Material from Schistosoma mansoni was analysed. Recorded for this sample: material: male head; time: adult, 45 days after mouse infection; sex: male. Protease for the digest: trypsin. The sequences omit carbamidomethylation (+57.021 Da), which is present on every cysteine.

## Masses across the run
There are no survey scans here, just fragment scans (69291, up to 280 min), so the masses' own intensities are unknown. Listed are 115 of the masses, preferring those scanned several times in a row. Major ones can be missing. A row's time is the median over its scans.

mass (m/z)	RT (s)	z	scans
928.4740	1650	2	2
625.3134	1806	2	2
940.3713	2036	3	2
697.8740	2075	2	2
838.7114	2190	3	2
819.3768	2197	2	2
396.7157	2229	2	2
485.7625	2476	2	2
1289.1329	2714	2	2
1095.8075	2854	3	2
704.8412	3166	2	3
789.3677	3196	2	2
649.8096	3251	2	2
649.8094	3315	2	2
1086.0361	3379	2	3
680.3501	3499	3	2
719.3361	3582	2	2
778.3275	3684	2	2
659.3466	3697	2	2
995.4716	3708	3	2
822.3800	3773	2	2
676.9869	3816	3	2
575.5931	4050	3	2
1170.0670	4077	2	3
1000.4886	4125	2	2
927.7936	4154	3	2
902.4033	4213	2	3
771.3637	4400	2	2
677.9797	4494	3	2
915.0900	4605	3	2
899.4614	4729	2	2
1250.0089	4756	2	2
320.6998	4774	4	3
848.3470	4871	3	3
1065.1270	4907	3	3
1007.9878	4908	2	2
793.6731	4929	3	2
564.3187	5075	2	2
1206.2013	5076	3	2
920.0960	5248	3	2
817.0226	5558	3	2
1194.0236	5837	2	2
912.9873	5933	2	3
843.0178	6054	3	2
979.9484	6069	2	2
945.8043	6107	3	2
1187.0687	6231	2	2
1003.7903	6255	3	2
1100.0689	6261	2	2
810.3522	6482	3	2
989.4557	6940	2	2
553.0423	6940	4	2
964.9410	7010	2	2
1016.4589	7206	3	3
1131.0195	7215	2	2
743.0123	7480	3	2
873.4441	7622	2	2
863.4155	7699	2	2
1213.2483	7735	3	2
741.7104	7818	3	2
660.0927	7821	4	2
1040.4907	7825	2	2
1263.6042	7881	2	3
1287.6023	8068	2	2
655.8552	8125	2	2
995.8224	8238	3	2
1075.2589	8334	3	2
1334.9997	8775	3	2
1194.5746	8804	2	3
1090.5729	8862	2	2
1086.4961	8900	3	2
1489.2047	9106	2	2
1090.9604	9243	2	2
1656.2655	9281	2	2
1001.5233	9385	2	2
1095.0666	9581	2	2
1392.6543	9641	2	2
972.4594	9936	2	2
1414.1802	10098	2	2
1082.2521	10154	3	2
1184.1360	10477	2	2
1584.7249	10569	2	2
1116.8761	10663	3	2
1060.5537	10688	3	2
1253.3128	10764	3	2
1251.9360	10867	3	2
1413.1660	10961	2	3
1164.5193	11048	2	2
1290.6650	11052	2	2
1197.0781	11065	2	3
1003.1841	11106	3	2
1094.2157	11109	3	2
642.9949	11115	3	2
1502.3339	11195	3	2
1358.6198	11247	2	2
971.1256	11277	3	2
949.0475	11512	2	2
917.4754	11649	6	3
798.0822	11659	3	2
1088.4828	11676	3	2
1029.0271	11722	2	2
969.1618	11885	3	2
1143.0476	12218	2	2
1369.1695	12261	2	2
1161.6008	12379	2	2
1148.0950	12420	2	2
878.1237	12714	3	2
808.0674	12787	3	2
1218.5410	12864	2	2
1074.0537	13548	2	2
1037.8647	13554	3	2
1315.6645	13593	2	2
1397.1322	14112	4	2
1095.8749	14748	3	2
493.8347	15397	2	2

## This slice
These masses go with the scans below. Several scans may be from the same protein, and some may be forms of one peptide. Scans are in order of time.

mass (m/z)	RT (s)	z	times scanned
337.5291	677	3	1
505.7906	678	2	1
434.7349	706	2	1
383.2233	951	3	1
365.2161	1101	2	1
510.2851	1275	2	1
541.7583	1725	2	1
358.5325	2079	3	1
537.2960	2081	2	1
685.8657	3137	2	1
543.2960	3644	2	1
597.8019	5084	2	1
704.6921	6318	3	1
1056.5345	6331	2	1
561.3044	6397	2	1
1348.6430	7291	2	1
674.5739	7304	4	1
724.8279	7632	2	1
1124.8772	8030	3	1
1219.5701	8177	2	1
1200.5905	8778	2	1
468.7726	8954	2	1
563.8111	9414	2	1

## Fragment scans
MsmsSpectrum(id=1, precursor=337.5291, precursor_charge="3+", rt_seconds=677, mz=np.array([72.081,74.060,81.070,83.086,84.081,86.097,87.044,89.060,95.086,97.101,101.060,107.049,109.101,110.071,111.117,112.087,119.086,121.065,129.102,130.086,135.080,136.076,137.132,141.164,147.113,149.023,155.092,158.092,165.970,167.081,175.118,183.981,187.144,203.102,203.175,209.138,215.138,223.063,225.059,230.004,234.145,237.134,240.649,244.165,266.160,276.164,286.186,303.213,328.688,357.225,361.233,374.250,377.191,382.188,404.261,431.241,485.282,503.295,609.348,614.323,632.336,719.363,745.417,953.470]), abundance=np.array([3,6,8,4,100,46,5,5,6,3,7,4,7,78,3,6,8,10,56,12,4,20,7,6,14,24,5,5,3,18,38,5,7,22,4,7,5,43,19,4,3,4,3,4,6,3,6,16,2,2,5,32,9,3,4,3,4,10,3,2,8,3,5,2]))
First choice: HKLEEAKR (98%)
Protein: Spectrin alpha chain (A0A5K4F8H0)
What each peak is: 84.081 is imm. K-NH3, 86.097 is imm. L/I, 110.071 is imm. H, 112.087 is imm. R-NH3, 158.092 is y_1-NH3, 175.118 is y_1, 266.160 is b_2, 286.186 is y_2-NH3, 303.213 is y_2, 357.225 is y_3-NH3, 361.233 is b_3-H2O, 374.250 is y_3, 485.282 is y_4-H2O, 503.295 is y_4, 614.323 is y_5-H2O, 632.336 is y_5, 745.417 is y_6

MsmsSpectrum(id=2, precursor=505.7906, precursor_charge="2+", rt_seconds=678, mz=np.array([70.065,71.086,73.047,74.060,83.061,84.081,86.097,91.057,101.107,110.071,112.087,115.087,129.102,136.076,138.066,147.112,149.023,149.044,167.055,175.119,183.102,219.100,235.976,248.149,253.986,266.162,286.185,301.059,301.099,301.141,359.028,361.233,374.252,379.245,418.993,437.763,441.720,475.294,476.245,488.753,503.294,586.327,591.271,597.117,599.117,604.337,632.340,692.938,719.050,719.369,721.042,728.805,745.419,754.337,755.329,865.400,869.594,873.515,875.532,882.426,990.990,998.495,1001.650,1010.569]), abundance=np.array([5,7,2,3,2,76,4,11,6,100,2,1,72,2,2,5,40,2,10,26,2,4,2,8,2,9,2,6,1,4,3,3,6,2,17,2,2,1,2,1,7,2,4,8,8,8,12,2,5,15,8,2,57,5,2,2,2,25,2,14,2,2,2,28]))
Same neutral mass as scan 1, at another charge and at about the same time. Recurring here: that scan's b_2, y_1, y_3, y_4, y_5 and y_6.
First choice: HKLEEAKR (99%)
Protein: Spectrin alpha chain (A0A5K4F8H0)
What each peak is: 84.081 is imm. K-NH3, 86.097 is imm. L/I, 101.107 is imm. K, 110.071 is imm. H, 112.087 is imm. R-NH3, 175.119 is y_1, 248.149 is b_2-H2O, 266.162 is b_2, 286.185 is y_2-NH3, 361.233 is b_3-H2O, 374.252 is y_3, 379.245 is b_3, 503.294 is y_4, 632.340 is y_5, 745.419 is y_6, 873.515 is y_7, 1010.569 is parent

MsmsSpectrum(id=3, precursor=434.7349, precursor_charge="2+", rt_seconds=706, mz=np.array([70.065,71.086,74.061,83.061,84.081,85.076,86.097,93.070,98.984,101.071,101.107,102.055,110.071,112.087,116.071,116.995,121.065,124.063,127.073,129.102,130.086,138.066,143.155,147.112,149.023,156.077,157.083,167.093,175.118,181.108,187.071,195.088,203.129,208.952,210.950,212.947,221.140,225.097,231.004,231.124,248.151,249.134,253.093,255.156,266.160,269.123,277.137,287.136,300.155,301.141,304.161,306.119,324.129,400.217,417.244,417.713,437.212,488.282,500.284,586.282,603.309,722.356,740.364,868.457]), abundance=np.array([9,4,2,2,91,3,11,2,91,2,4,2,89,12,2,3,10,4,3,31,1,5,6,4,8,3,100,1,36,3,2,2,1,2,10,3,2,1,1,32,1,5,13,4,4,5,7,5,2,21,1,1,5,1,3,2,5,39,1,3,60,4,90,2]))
First choice: KHDALER (99%)
Protein: Spectrin alpha chain (A0A5K4F8H0)
What each peak is: 84.081 is imm. K-NH3, 86.097 is imm. L/I, 101.107 is a_1, 102.055 is imm. E, 110.071 is imm. H, 112.087 is imm. R-NH3, 175.118 is y_1, 187.071 is int(DA), 225.097 is int(HD-CO), 248.151 is b_2-H2O, 249.134 is b_2-NH3, 253.093 is int(HD), 266.160 is b_2, 287.136 is y_2-NH3, 300.155 is int(DAL), 304.161 is y_2, 324.129 is int(HDA), 400.217 is y_3-NH3, 417.244 is y_3, 437.212 is int(HDAL), 488.282 is y_4, 586.282 is y_5-NH3, 603.309 is y_5, 722.356 is y_6-H2O, 740.364 is y_6, 868.457 is parent

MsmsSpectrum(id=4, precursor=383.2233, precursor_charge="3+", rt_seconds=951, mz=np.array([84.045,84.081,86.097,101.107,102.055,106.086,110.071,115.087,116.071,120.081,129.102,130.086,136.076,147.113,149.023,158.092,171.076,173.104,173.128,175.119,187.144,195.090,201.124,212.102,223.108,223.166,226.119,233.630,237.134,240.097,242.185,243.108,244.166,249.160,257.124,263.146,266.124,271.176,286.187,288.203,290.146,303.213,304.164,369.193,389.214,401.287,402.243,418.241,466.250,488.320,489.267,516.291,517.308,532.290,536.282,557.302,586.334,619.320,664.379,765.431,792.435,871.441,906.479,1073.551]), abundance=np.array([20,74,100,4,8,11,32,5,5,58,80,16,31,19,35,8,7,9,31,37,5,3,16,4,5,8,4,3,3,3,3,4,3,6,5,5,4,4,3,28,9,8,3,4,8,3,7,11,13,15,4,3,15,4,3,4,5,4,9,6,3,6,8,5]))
First choice: LKNQFVDRK (99%)
Protein: Spectrin alpha chain (A0A5K4F8H0)
What each peak is: 84.045 is imm. Q-NH3, 84.081 is imm. K-NH3, 86.097 is imm. L/I, 101.107 is imm. K, 120.081 is imm. F, 129.102 is y_1-H2O, 130.086 is y_1-NH3, 147.113 is y_1, 242.185 is b_2, 286.187 is y_2-NH3, 303.213 is y_2, 418.241 is y_3, 517.308 is y_4, 664.379 is y_5, 792.435 is y_6, 906.479 is y_7

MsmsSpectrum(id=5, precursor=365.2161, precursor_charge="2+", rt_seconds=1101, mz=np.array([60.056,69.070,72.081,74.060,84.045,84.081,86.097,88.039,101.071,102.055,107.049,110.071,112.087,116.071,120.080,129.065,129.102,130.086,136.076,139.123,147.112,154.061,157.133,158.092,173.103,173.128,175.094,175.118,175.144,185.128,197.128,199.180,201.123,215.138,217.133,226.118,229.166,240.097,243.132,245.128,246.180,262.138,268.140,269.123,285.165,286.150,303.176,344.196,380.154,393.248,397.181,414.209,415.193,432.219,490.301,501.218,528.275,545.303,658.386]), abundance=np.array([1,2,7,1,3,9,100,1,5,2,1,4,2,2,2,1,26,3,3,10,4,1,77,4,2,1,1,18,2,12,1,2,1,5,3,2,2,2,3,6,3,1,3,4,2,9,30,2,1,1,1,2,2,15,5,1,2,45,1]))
First choice: ALIEAGR (95%)
Protein: Midasin (A0A5K4FCW8)
What each peak is: 84.045 is imm. E-H2O, 86.097 is imm. L/I, 101.071 is int(AG-CO), 102.055 is imm. E, 112.087 is imm. R-NH3, 129.065 is int(AG), 157.133 is a_2, 158.092 is y_1-NH3, 175.118 is y_1, 185.128 is b_2, 215.138 is int(IE-CO), 243.132 is int(IE), 285.165 is y_3-H2O, 286.150 is y_3-NH3, 303.176 is y_3, 414.209 is y_4-H2O, 415.193 is y_4-NH3, 432.219 is y_4, 528.275 is y_5-NH3, 545.303 is y_5, 658.386 is y_6

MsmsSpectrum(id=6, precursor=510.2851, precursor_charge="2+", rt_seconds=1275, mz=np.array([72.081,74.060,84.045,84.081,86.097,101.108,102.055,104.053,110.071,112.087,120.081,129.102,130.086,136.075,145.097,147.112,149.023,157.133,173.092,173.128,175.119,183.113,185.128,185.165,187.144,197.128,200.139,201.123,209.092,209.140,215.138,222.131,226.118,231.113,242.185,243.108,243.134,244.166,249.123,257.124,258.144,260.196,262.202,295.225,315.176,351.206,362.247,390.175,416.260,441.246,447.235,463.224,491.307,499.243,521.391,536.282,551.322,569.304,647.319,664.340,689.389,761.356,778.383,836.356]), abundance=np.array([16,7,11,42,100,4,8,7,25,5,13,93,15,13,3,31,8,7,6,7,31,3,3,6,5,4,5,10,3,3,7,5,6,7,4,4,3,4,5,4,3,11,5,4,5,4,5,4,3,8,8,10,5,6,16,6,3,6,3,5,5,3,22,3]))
Relative to scan 4, the neutral mass is about 128.09 Da lighter. Shared peaks include scan 4's b_2. Shifted by that mass: that scan's y_2 to 175.119 (y_1 here), y_5 to 536.282 (y_4 here), y_6 to 664.340 (y_5 here), y_7 to 778.383 (y_6 here).
First choice: LKNQFVDR (95%)
Protein: Spectrin alpha chain (A0A5K4F8H0)
What each peak is: 72.081 is imm. V, 84.045 is imm. Q-NH3, 84.081 is imm. K-NH3, 86.097 is imm. L/I, 101.108 is imm. K, 112.087 is imm. R-NH3, 120.081 is imm. F, 175.119 is y_1, 242.185 is b_2, 390.175 is int(NQF), 536.282 is y_4, 647.319 is y_5-NH3, 664.340 is y_5, 761.356 is y_6-NH3, 778.383 is y_6

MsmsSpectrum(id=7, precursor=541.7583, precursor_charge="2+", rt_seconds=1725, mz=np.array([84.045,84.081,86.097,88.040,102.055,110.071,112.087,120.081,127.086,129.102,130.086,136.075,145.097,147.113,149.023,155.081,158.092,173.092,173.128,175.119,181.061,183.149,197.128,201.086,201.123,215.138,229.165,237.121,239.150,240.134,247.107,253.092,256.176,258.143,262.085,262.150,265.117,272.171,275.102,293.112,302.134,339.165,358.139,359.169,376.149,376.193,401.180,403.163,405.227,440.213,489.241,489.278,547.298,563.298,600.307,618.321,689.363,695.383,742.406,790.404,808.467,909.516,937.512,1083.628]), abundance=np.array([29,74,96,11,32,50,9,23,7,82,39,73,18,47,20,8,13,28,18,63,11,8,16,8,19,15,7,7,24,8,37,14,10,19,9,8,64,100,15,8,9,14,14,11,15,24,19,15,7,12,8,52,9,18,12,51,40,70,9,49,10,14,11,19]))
First choice: EYTAEINSR (99%)
Protein: Spectrin alpha chain (A0A5K4F8H0)
What each peak is: 84.045 is imm. E-H2O, 86.097 is imm. L/I, 102.055 is a_1, 112.087 is imm. R-NH3, 136.075 is imm. Y, 158.092 is y_1-NH3, 175.119 is y_1, 262.150 is y_2, 265.117 is a_2, 275.102 is b_2-H2O, 293.112 is b_2, 302.134 is int(TAE), 359.169 is y_3-NH3, 376.149 is b_3-H2O, 376.193 is y_3, 489.278 is y_4, 600.307 is y_5-H2O, 618.321 is y_5, 689.363 is y_6, 790.404 is y_7

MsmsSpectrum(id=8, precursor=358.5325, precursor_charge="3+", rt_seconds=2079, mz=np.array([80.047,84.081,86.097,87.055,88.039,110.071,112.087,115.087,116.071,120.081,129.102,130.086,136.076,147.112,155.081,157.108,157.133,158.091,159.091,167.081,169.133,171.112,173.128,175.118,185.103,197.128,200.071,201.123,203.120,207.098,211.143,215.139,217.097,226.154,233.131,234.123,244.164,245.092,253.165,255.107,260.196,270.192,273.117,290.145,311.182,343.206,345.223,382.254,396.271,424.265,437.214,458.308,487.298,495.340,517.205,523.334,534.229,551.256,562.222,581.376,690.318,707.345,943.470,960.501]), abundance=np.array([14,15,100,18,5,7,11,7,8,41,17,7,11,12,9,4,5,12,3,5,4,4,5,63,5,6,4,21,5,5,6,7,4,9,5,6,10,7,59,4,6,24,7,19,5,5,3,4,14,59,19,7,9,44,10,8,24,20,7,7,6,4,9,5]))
First choice: IRPGVNFDR (99%)
Protein: LTD domain-containing protein (A0A5K4FFR4)
What each peak is: 86.097 is imm. L/I, 87.055 is imm. N, 88.039 is imm. D, 112.087 is imm. R-NH3, 120.081 is imm. F, 155.081 is int(PG), 157.108 is y_1-H2O, 158.091 is y_1-NH3, 175.118 is y_1, 253.165 is b_2-NH3, 270.192 is b_2, 273.117 is y_2-NH3, 290.145 is y_2, 311.182 is int(RPG), 396.271 is a_4, 424.265 is b_4, 437.214 is y_3, 495.340 is a_5, 523.334 is b_5, 534.229 is y_4-NH3, 551.256 is y_4, 690.318 is y_6-NH3, 707.345 is y_6, 943.470 is y_8-NH3, 960.501 is y_8

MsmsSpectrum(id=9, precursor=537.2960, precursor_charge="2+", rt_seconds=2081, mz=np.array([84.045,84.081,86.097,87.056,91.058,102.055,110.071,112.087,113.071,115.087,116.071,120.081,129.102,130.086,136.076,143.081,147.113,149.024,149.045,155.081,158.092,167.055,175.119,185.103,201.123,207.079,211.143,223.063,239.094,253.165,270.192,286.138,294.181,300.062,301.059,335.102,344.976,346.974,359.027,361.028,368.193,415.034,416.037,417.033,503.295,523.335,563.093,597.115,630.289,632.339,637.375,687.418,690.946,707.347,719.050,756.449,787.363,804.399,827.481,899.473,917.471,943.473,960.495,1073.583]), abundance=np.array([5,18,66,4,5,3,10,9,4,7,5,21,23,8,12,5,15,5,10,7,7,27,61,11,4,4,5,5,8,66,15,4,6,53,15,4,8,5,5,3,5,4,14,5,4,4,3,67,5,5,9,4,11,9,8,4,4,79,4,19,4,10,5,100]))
Same neutral mass as scan 8, in a different charge state and at about the same time. Recurring here: that scan's b_2, b_5, y_1, y_6 and y_8.
First choice: IRPGVNFDR (99%)
Protein: LTD domain-containing protein (A0A5K4FFR4)
What each peak is: 86.097 is imm. L/I, 87.056 is imm. N, 112.087 is imm. R-NH3, 120.081 is imm. F, 158.092 is y_1-NH3, 175.119 is y_1, 253.165 is b_2-NH3, 270.192 is b_2, 368.193 is int(PGVN), 523.335 is b_5, 630.289 is int(PGVNFD), 637.375 is b_6, 707.347 is y_6, 804.399 is y_7, 899.473 is b_8, 943.473 is y_8-NH3, 960.495 is y_8, 1073.583 is parent

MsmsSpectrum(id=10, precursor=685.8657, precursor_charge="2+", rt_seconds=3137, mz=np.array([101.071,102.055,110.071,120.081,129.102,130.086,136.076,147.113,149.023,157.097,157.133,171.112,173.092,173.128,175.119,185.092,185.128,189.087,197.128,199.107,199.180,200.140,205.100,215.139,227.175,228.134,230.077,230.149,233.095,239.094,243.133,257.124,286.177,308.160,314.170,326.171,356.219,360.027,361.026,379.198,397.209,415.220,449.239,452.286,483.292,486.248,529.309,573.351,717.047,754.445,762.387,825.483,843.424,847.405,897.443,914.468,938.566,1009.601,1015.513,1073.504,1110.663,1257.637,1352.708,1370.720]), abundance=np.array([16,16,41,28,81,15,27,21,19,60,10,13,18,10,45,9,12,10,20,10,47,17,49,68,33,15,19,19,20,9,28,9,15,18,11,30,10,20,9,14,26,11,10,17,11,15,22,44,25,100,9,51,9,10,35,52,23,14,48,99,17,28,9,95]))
First choice: ILETPEDIRER (99%)
Protein: Spectrin alpha chain (A0A5K4F8H0)
What each peak is: 102.055 is imm. E, 175.119 is y_1, 199.180 is a_2, 227.175 is b_2, 356.219 is b_3, 573.351 is y_4, 897.443 is y_7-NH3, 914.468 is y_7, 1015.513 is y_8, 1257.637 is y_10, 1370.720 is parent

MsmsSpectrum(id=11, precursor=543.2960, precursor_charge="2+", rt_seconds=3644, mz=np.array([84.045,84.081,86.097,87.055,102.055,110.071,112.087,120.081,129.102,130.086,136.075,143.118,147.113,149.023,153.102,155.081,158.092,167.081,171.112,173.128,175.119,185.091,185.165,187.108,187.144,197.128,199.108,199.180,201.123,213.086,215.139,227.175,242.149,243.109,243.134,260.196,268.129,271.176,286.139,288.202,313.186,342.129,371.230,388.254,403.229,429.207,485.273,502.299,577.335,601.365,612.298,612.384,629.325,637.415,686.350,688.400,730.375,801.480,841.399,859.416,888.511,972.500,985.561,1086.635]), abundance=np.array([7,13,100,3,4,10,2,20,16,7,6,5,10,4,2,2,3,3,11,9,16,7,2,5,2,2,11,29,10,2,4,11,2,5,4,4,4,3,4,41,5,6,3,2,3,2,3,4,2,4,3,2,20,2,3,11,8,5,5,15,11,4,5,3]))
Compared with scan 10, the neutral mass is about 285.14 Da lighter. Recurring here: that scan's b_2 and y_1. Shifted by that mass: scan 10's y_7 to 629.325 (y_5 here), y_8 to 730.375 (y_6 here), y_10 to 972.500 (y_8 here).
First choice: ILETPEDIR (99%)
Protein: Spectrin alpha chain (A0A5K4F8H0)
What each peak is: 84.045 is imm. E-H2O, 86.097 is imm. L/I, 102.055 is imm. E, 112.087 is imm. R-NH3, 158.092 is y_1-NH3, 175.119 is y_1, 199.180 is a_2, 215.139 is int(LE-CO), 227.175 is b_2, 243.134 is int(LE), 271.176 is y_2-NH3, 288.202 is y_2, 342.129 is int(PED), 403.229 is y_3, 612.298 is y_5-NH3, 629.325 is y_5, 730.375 is y_6, 841.399 is y_7-H2O, 859.416 is y_7, 972.500 is y_8
Likely co-fragmented peptide: TPSLSVNQLK, charge 2, m/z 543.81; its peaks: 147.113 is y_1, 199.108 is b_2, 260.196 is y_2, 286.139 is b_3, 388.254 is y_3, 502.299 is y_4, 601.365 is y_5, 688.400 is y_6, 801.480 is y_7, 888.511 is y_8, 985.561 is y_9

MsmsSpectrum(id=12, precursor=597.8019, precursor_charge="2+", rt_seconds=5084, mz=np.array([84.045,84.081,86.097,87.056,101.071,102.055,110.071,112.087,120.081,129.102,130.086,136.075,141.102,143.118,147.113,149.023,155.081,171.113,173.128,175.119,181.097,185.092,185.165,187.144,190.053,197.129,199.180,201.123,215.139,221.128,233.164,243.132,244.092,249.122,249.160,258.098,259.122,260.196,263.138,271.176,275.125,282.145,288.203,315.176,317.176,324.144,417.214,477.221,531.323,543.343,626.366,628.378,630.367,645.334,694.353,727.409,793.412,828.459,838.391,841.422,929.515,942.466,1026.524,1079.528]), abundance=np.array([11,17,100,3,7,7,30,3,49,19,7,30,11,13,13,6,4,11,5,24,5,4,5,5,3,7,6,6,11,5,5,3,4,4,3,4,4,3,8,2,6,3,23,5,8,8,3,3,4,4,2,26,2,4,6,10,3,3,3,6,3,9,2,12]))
First choice: TFIVTDDDIR (50%); or something unlisted (50%)
Protein: Methyl-CpG binding domain protein (MBD, C4Q592), if the peptide is right
What each peak is: 86.097 is imm. L/I, 112.087 is imm. R-NH3, 120.081 is imm. F, 175.119 is y_1, 221.128 is a_2, 249.122 is b_2, 271.176 is y_2-NH3, 288.203 is y_2

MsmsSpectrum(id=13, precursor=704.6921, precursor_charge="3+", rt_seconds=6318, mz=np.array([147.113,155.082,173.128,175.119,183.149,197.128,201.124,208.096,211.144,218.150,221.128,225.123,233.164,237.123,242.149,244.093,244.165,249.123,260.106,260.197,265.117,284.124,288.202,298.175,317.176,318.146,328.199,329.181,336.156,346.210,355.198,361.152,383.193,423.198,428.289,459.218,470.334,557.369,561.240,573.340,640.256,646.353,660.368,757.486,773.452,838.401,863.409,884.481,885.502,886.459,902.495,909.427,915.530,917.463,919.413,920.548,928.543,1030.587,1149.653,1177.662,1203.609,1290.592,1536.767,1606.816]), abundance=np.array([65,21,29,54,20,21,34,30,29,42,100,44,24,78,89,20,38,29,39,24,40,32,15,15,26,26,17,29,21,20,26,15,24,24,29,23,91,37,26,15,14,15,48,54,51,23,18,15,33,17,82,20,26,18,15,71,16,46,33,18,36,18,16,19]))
First choice: LQTYANEDFKELSNLQAK (99%)
Protein: Spectrin alpha chain (A0A5K4F8H0)
What each peak is: 147.113 is y_1, 201.124 is y_2-NH3, 218.150 is y_2, 225.123 is b_2-NH3, 242.149 is b_2, 318.146 is int(TYA-H2O), 328.199 is y_3-H2O, 329.181 is y_3-NH3, 336.156 is int(TYA), 346.210 is y_3, 573.340 is y_5, 660.368 is y_6, 773.452 is y_7, 884.481 is y_8-H2O, 902.495 is y_8, 1030.587 is y_9, 1177.662 is y_10, 1606.816 is y_14

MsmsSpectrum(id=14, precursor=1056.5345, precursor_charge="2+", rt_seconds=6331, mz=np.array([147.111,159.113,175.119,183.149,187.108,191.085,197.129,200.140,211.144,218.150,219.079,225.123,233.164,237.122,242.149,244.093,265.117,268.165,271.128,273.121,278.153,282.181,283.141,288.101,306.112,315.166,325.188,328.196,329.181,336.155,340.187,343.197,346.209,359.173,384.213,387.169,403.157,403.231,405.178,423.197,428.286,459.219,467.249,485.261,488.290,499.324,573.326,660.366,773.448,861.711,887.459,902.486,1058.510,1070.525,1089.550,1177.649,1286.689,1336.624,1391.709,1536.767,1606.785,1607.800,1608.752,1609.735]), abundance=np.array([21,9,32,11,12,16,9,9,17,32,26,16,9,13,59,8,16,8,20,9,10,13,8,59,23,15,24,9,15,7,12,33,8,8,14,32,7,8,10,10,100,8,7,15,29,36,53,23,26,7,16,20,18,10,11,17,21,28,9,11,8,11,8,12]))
The same neutral mass as scan 13, in a different charge state and at about the same time. Recurring here: that scan's y_2, y_3, y_5, y_6, y_7, y_8, y_10 and y_14.
First choice: LQTYANEDFKELSNLQAK (99%)
Protein: Spectrin alpha chain (A0A5K4F8H0)
What each peak is: 147.111 is y_1, 200.140 is y_2-H2O, 218.150 is y_2, 225.123 is b_2-NH3, 242.149 is b_2, 315.166 is int(LSN), 325.188 is b_3-H2O, 328.196 is y_3-H2O, 329.181 is y_3-NH3, 336.155 is int(TYA), 343.197 is b_3, 346.209 is y_3, 573.326 is y_5, 660.366 is y_6, 773.448 is y_7, 902.486 is y_8, 1177.649 is y_10, 1606.785 is y_14, 1607.800 is y_14 iso1

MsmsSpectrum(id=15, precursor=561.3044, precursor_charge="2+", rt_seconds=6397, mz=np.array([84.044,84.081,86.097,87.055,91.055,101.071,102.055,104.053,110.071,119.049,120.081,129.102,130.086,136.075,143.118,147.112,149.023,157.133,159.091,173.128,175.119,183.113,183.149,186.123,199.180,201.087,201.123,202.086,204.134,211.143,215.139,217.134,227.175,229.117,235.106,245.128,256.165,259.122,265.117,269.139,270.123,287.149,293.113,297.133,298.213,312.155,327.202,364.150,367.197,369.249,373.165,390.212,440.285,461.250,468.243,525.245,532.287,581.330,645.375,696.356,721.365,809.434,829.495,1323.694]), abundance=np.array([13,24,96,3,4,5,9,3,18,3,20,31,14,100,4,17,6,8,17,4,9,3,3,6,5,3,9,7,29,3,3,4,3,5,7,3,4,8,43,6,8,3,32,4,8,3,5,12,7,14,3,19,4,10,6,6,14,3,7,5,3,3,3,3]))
First choice: YEALIAAWGK (99%)
Protein: Spectrin alpha chain (A0A5K4F8H0)
What each peak is: 84.044 is imm. E-H2O, 84.081 is imm. K-NH3, 86.097 is imm. L/I, 102.055 is imm. E, 129.102 is y_1-H2O, 130.086 is y_1-NH3, 136.075 is imm. Y, 147.112 is y_1, 159.091 is imm. W, 186.123 is y_2-H2O, 199.180 is int(LI-CO), 201.087 is int(EA), 204.134 is y_2, 227.175 is int(LI), 256.165 is int(IAA), 265.117 is a_2, 293.113 is b_2, 298.213 is int(ALI), 364.150 is b_3, 369.249 is int(ALIA), 390.212 is y_3, 461.250 is y_4, 532.287 is y_5, 645.375 is y_6, 829.495 is y_8

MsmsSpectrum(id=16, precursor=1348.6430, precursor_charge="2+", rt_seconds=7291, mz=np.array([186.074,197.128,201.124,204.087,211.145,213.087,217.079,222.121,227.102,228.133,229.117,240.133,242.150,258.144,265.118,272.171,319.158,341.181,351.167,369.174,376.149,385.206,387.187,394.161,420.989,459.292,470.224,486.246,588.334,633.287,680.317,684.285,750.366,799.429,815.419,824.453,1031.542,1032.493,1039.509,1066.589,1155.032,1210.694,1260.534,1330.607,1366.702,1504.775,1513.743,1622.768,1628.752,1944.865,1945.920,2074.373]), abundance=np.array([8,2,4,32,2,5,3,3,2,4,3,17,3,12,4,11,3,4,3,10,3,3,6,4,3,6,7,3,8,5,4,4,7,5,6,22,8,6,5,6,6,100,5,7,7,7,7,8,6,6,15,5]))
First choice: EKETYVTSEDFGQDLEHVEALQK via the M+1 peak (90%)
Protein: Spectrin alpha chain (A0A5K4F8H0)
What each peak is: 240.133 is b_2-H2O, 258.144 is b_2, 369.174 is b_3-H2O, 376.149 is int(ETY-H2O), 387.187 is b_3, 394.161 is int(ETY), 459.292 is y_4, 470.224 is b_4-H2O, 588.334 is y_5, 633.287 is b_5-H2O, 750.366 is b_6, 824.453 is y_7, 1066.589 is y_9, 1155.032 is y_20^2, 1366.702 is y_12, 1513.743 is y_13, 1945.920 is y_17

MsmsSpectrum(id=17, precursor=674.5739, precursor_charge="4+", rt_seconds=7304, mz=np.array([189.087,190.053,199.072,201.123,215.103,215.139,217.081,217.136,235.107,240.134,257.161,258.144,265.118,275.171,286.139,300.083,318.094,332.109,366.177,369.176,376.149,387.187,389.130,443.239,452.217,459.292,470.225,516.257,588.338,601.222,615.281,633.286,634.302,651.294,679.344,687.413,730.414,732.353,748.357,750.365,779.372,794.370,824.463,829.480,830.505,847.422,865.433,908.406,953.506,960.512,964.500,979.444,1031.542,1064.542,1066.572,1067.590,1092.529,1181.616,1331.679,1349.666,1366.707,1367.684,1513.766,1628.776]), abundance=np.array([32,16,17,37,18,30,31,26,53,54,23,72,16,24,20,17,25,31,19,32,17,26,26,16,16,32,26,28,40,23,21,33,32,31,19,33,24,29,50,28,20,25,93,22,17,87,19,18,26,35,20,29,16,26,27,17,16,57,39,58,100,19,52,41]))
First choice: EKETYVTSEDFGQDLEHVEALQK (99%)
Protein: Spectrin alpha chain (A0A5K4F8H0)
What each peak is: 189.087 is int(TS), 199.072 is int(SE-H2O), 201.123 is int(VT), 217.081 is int(SE), 240.134 is b_2-H2O, 257.161 is y_2-H2O, 258.144 is b_2, 265.118 is int(TY), 275.171 is y_2, 332.109 is int(SED), 366.177 is int(EHV), 369.176 is b_3-H2O, 387.187 is b_3, 459.292 is y_4, 470.225 is b_4-H2O, 588.338 is y_5, 633.286 is b_5-H2O, 651.294 is b_5, 687.413 is y_6, 732.353 is b_6-H2O, 750.365 is b_6, 824.463 is y_7, 953.506 is y_8, 1181.616 is y_10, 1349.666 is y_12-NH3, 1366.707 is y_12, 1513.766 is y_13, 1628.776 is y_14

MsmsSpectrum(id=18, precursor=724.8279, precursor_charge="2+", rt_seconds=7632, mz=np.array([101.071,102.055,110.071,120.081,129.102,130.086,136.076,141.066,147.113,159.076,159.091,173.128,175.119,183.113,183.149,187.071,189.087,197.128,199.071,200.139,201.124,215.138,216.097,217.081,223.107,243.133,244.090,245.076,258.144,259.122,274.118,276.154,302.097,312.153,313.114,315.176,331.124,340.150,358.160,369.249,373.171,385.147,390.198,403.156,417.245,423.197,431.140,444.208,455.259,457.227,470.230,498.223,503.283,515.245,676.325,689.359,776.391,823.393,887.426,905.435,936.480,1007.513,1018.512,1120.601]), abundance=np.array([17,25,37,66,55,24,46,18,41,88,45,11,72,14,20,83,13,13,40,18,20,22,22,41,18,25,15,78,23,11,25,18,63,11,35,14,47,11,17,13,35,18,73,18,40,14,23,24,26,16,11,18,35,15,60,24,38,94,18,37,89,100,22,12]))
First choice: DADELESWINEK (99%)
Protein: Spectrin alpha chain (A0A5K4F8H0)
What each peak is: 102.055 is imm. E, 129.102 is y_1-H2O, 130.086 is y_1-NH3, 147.113 is y_1, 159.076 is a_2, 159.091 is imm. W, 187.071 is b_2, 258.144 is y_2-H2O, 276.154 is y_2, 302.097 is b_3, 340.150 is int(DEL-H2O), 358.160 is int(DEL), 373.171 is y_3-NH3, 390.198 is y_3, 431.140 is b_4, 503.283 is y_4, 689.359 is y_5, 776.391 is y_6, 887.426 is y_7-H2O, 905.435 is y_7, 1018.512 is y_8

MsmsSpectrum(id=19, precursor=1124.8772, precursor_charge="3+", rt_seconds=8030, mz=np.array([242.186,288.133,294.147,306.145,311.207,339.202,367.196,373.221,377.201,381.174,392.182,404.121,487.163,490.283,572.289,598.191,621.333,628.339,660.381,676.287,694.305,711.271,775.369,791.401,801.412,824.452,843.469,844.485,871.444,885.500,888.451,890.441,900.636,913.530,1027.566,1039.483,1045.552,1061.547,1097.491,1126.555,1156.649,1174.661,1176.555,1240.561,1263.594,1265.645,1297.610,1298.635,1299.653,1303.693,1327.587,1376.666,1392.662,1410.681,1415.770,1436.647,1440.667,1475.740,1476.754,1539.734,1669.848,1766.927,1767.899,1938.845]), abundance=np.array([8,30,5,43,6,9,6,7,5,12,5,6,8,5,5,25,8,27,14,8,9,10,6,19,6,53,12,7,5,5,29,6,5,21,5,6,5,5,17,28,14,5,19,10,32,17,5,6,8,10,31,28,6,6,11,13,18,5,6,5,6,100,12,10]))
First choice: AFSLKPGAICTIWSQDAEGNSHNPPADLTM[Oxidation]K (60%); or something unlisted (40%)
Protein: LTD domain-containing protein (A0A5K4FFR4), if the peptide is right
What each peak is: 288.133 is b_3-H2O, 294.147 is y_2, 306.145 is b_3, 791.401 is y_7, 824.452 is y_8-CH4SO, 888.451 is y_8, 1045.552 is b_10

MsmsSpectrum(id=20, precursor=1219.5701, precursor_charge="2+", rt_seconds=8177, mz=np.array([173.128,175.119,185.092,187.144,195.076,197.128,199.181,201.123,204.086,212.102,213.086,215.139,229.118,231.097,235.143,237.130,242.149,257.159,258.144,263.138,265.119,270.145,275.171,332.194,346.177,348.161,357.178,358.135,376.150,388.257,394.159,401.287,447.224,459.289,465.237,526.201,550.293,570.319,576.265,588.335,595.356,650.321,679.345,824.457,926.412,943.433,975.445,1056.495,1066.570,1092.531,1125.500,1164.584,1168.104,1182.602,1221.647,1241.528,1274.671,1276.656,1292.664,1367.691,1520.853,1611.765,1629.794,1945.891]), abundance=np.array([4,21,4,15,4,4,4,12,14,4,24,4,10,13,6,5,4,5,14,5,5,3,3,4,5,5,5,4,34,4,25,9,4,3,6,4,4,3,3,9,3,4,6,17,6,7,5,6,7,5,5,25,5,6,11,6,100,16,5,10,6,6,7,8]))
Against scan 17, the neutral mass is about 257.14 Da lighter. Shared peaks include scan 17's y_2, y_4, y_5 and y_7. Shifted by that mass: scan 17's b_5 to 394.159 (b_3 here).
First choice: ETYVTSEDFGQDLEHVEALQK (90%)
Protein: Spectrin alpha chain (A0A5K4F8H0)
What each peak is: 213.086 is b_2-H2O, 231.097 is b_2, 257.159 is y_2-H2O, 258.144 is y_2-NH3, 275.171 is y_2, 357.178 is int(QDL), 376.150 is b_3-H2O, 388.257 is y_3, 394.159 is b_3, 459.289 is y_4, 570.319 is y_5-H2O, 576.265 is b_5-H2O, 588.335 is y_5, 824.457 is y_7, 1066.570 is y_9, 1164.584 is y_10-NH3, 1292.664 is y_11-NH3, 1611.765 is y_14-NH3, 1945.891 is y_17

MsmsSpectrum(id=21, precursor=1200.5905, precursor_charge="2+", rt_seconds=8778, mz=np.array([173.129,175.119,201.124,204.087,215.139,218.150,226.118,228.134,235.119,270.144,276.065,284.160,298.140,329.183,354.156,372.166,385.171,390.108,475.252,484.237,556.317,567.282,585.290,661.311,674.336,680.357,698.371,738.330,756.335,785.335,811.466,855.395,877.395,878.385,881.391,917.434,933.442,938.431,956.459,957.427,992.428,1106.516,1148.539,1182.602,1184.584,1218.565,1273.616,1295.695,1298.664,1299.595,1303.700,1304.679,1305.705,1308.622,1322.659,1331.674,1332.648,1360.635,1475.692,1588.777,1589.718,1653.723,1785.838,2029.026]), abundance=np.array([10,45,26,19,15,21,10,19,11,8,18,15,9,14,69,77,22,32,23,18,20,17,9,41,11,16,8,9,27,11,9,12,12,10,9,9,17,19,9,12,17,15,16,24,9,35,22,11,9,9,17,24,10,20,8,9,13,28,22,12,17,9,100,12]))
First choice: SFHPGTEVTILLLDTDGEEQAK (90%)
Protein: LTD domain-containing protein (A0A5K4FFR4)
What each peak is: 201.124 is y_2-NH3, 218.150 is y_2, 329.183 is y_3-NH3, 354.156 is b_3-H2O, 372.166 is b_3, 385.171 is int(PGTE), 475.252 is y_4, 484.237 is int(PGTEV), 585.290 is int(PGTEVT), 661.311 is y_6, 738.330 is b_7-H2O, 756.335 is b_7, 855.395 is b_8, 877.395 is y_8, 938.431 is b_9-H2O, 956.459 is b_9, 992.428 is y_9, 1182.602 is b_11, 1218.565 is y_11, 1295.695 is b_12, 1331.674 is y_12, 2029.026 is y_19

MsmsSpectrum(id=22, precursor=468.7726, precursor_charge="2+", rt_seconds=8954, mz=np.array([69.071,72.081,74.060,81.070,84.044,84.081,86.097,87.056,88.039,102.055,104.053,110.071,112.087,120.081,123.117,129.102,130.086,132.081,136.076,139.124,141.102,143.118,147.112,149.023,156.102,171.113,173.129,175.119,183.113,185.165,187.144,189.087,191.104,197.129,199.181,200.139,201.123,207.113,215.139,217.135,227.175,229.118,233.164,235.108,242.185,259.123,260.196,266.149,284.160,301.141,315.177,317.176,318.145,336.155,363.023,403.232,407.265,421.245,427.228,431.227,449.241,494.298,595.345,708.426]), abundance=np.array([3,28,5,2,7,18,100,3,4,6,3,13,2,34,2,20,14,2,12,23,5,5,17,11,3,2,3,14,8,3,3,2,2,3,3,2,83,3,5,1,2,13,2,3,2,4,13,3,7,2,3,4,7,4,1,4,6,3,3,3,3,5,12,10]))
First choice: DLLTSFLK (90%)
What each peak is: 74.060 is imm. T, 84.081 is imm. K-NH3, 86.097 is imm. L/I, 88.039 is a_1, 120.081 is imm. F, 129.102 is y_1-H2O, 130.086 is y_1-NH3, 147.112 is y_1, 187.144 is int(LT-CO), 189.087 is int(TS), 197.129 is int(LT-H2O), 199.181 is int(LL-CO), 201.123 is a_2, 207.113 is int(SF-CO), 215.139 is int(LT), 227.175 is int(LL), 229.118 is b_2, 235.108 is int(SF), 242.185 is y_2-H2O, 260.196 is y_2, 318.145 is int(TSF-H2O), 336.155 is int(TSF), 407.265 is y_3, 449.241 is int(LTSF), 494.298 is y_4, 595.345 is y_5, 708.426 is y_6

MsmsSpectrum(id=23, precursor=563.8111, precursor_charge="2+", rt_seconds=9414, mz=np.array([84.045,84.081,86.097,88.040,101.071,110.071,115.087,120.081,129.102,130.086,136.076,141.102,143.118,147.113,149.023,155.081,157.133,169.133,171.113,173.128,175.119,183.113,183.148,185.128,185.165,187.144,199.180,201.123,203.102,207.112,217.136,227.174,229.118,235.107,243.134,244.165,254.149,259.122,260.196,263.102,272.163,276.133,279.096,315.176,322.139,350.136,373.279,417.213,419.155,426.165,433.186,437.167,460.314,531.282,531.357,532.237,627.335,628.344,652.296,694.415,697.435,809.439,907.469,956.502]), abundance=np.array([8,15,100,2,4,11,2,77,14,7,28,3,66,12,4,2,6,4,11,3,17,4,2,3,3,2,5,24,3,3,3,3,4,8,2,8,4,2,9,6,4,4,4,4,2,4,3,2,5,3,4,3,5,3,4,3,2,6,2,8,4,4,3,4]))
First choice: GIFDYASLLK (99%)
Protein: Ubiquitin-conjugating enzyme E2 Z (G4V774)
What each peak is: 84.081 is imm. K-NH3, 86.097 is imm. L/I, 88.040 is imm. D, 120.081 is imm. F, 129.102 is y_1-H2O, 130.086 is y_1-NH3, 136.076 is imm. Y, 143.118 is a_2, 147.113 is y_1, 171.113 is b_2, 173.128 is int(SL-CO), 183.113 is int(SL-H2O), 199.180 is int(LL-CO), 201.123 is int(SL), 207.112 is int(YA-CO), 227.174 is int(LL), 235.107 is int(YA), 260.196 is y_2, 263.102 is int(FD), 279.096 is int(DY), 322.139 is int(YAS), 350.136 is int(DYA), 373.279 is y_3, 426.165 is int(FDY), 437.167 is int(DYAS), 460.314 is y_4, 531.357 is y_5, 694.415 is y_6, 809.439 is y_7, 956.502 is y_8

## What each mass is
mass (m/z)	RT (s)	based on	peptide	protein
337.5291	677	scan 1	HKLEEAKR	Spectrin alpha chain (A0A5K4F8H0)
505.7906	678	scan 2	HKLEEAKR	Spectrin alpha chain (A0A5K4F8H0)
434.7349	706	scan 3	KHDALER	Spectrin alpha chain (A0A5K4F8H0)
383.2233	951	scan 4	LKNQFVDRK	Spectrin alpha chain (A0A5K4F8H0)
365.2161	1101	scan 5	ALIEAGR	Midasin (A0A5K4FCW8)
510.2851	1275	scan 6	LKNQFVDR	Spectrin alpha chain (A0A5K4F8H0)
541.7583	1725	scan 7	EYTAEINSR	Spectrin alpha chain (A0A5K4F8H0)
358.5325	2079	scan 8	IRPGVNFDR	LTD domain-containing protein (A0A5K4FFR4)
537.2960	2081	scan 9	IRPGVNFDR	LTD domain-containing protein (A0A5K4FFR4)
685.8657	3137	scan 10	ILETPEDIRER	Spectrin alpha chain (A0A5K4F8H0)
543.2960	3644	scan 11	ILETPEDIR	Spectrin alpha chain (A0A5K4F8H0)
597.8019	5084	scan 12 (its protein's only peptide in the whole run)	TFIVTDDDIR (only a guess)	MBD, if the peptide is right (rests on one peptide)
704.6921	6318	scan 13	LQTYANEDFKELSNLQAK	Spectrin alpha chain (A0A5K4F8H0)
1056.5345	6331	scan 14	LQTYANEDFKELSNLQAK	Spectrin alpha chain (A0A5K4F8H0)
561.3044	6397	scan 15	YEALIAAWGK	Spectrin alpha chain (A0A5K4F8H0)
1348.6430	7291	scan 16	EKETYVTSEDFGQDLEHVEALQK via the M+1 peak	Spectrin alpha chain (A0A5K4F8H0)
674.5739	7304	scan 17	EKETYVTSEDFGQDLEHVEALQK	Spectrin alpha chain (A0A5K4F8H0)
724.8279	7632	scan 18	DADELESWINEK	Spectrin alpha chain (A0A5K4F8H0)
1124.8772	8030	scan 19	AFSLKPGAICTIWSQDAEGNSHNPPADLTM[Oxidation]K (uncertain)	LTD domain-containing protein (A0A5K4FFR4), if the peptide is right
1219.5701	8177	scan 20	ETYVTSEDFGQDLEHVEALQK	Spectrin alpha chain (A0A5K4F8H0)
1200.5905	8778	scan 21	SFHPGTEVTILLLDTDGEEQAK	LTD domain-containing protein (A0A5K4FFR4)
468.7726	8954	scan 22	DLLTSFLK	-
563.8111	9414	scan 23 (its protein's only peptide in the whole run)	GIFDYASLLK	Ubiquitin-conjugating enzyme E2 Z (G4V774) (rests on one peptide)

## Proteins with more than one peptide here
- Scans 1, 2, 3, 4, 6, 7, 10, 11, 13, 14, 15, 16, 17, 18 and 20: 12 peptides of Spectrin alpha chain (A0A5K4F8H0). These scans cover residues 10-20, 40-47, 54-83, 169-191, 298-304, 338-356 and 407-415 of its 2413 residues.
- Scans 8, 9 and 21: 2 peptides of LTD domain-containing protein (A0A5K4FFR4). These scans cover residues 542-563 and 571-579 of its 593 residues. Scan 19 may belong here too.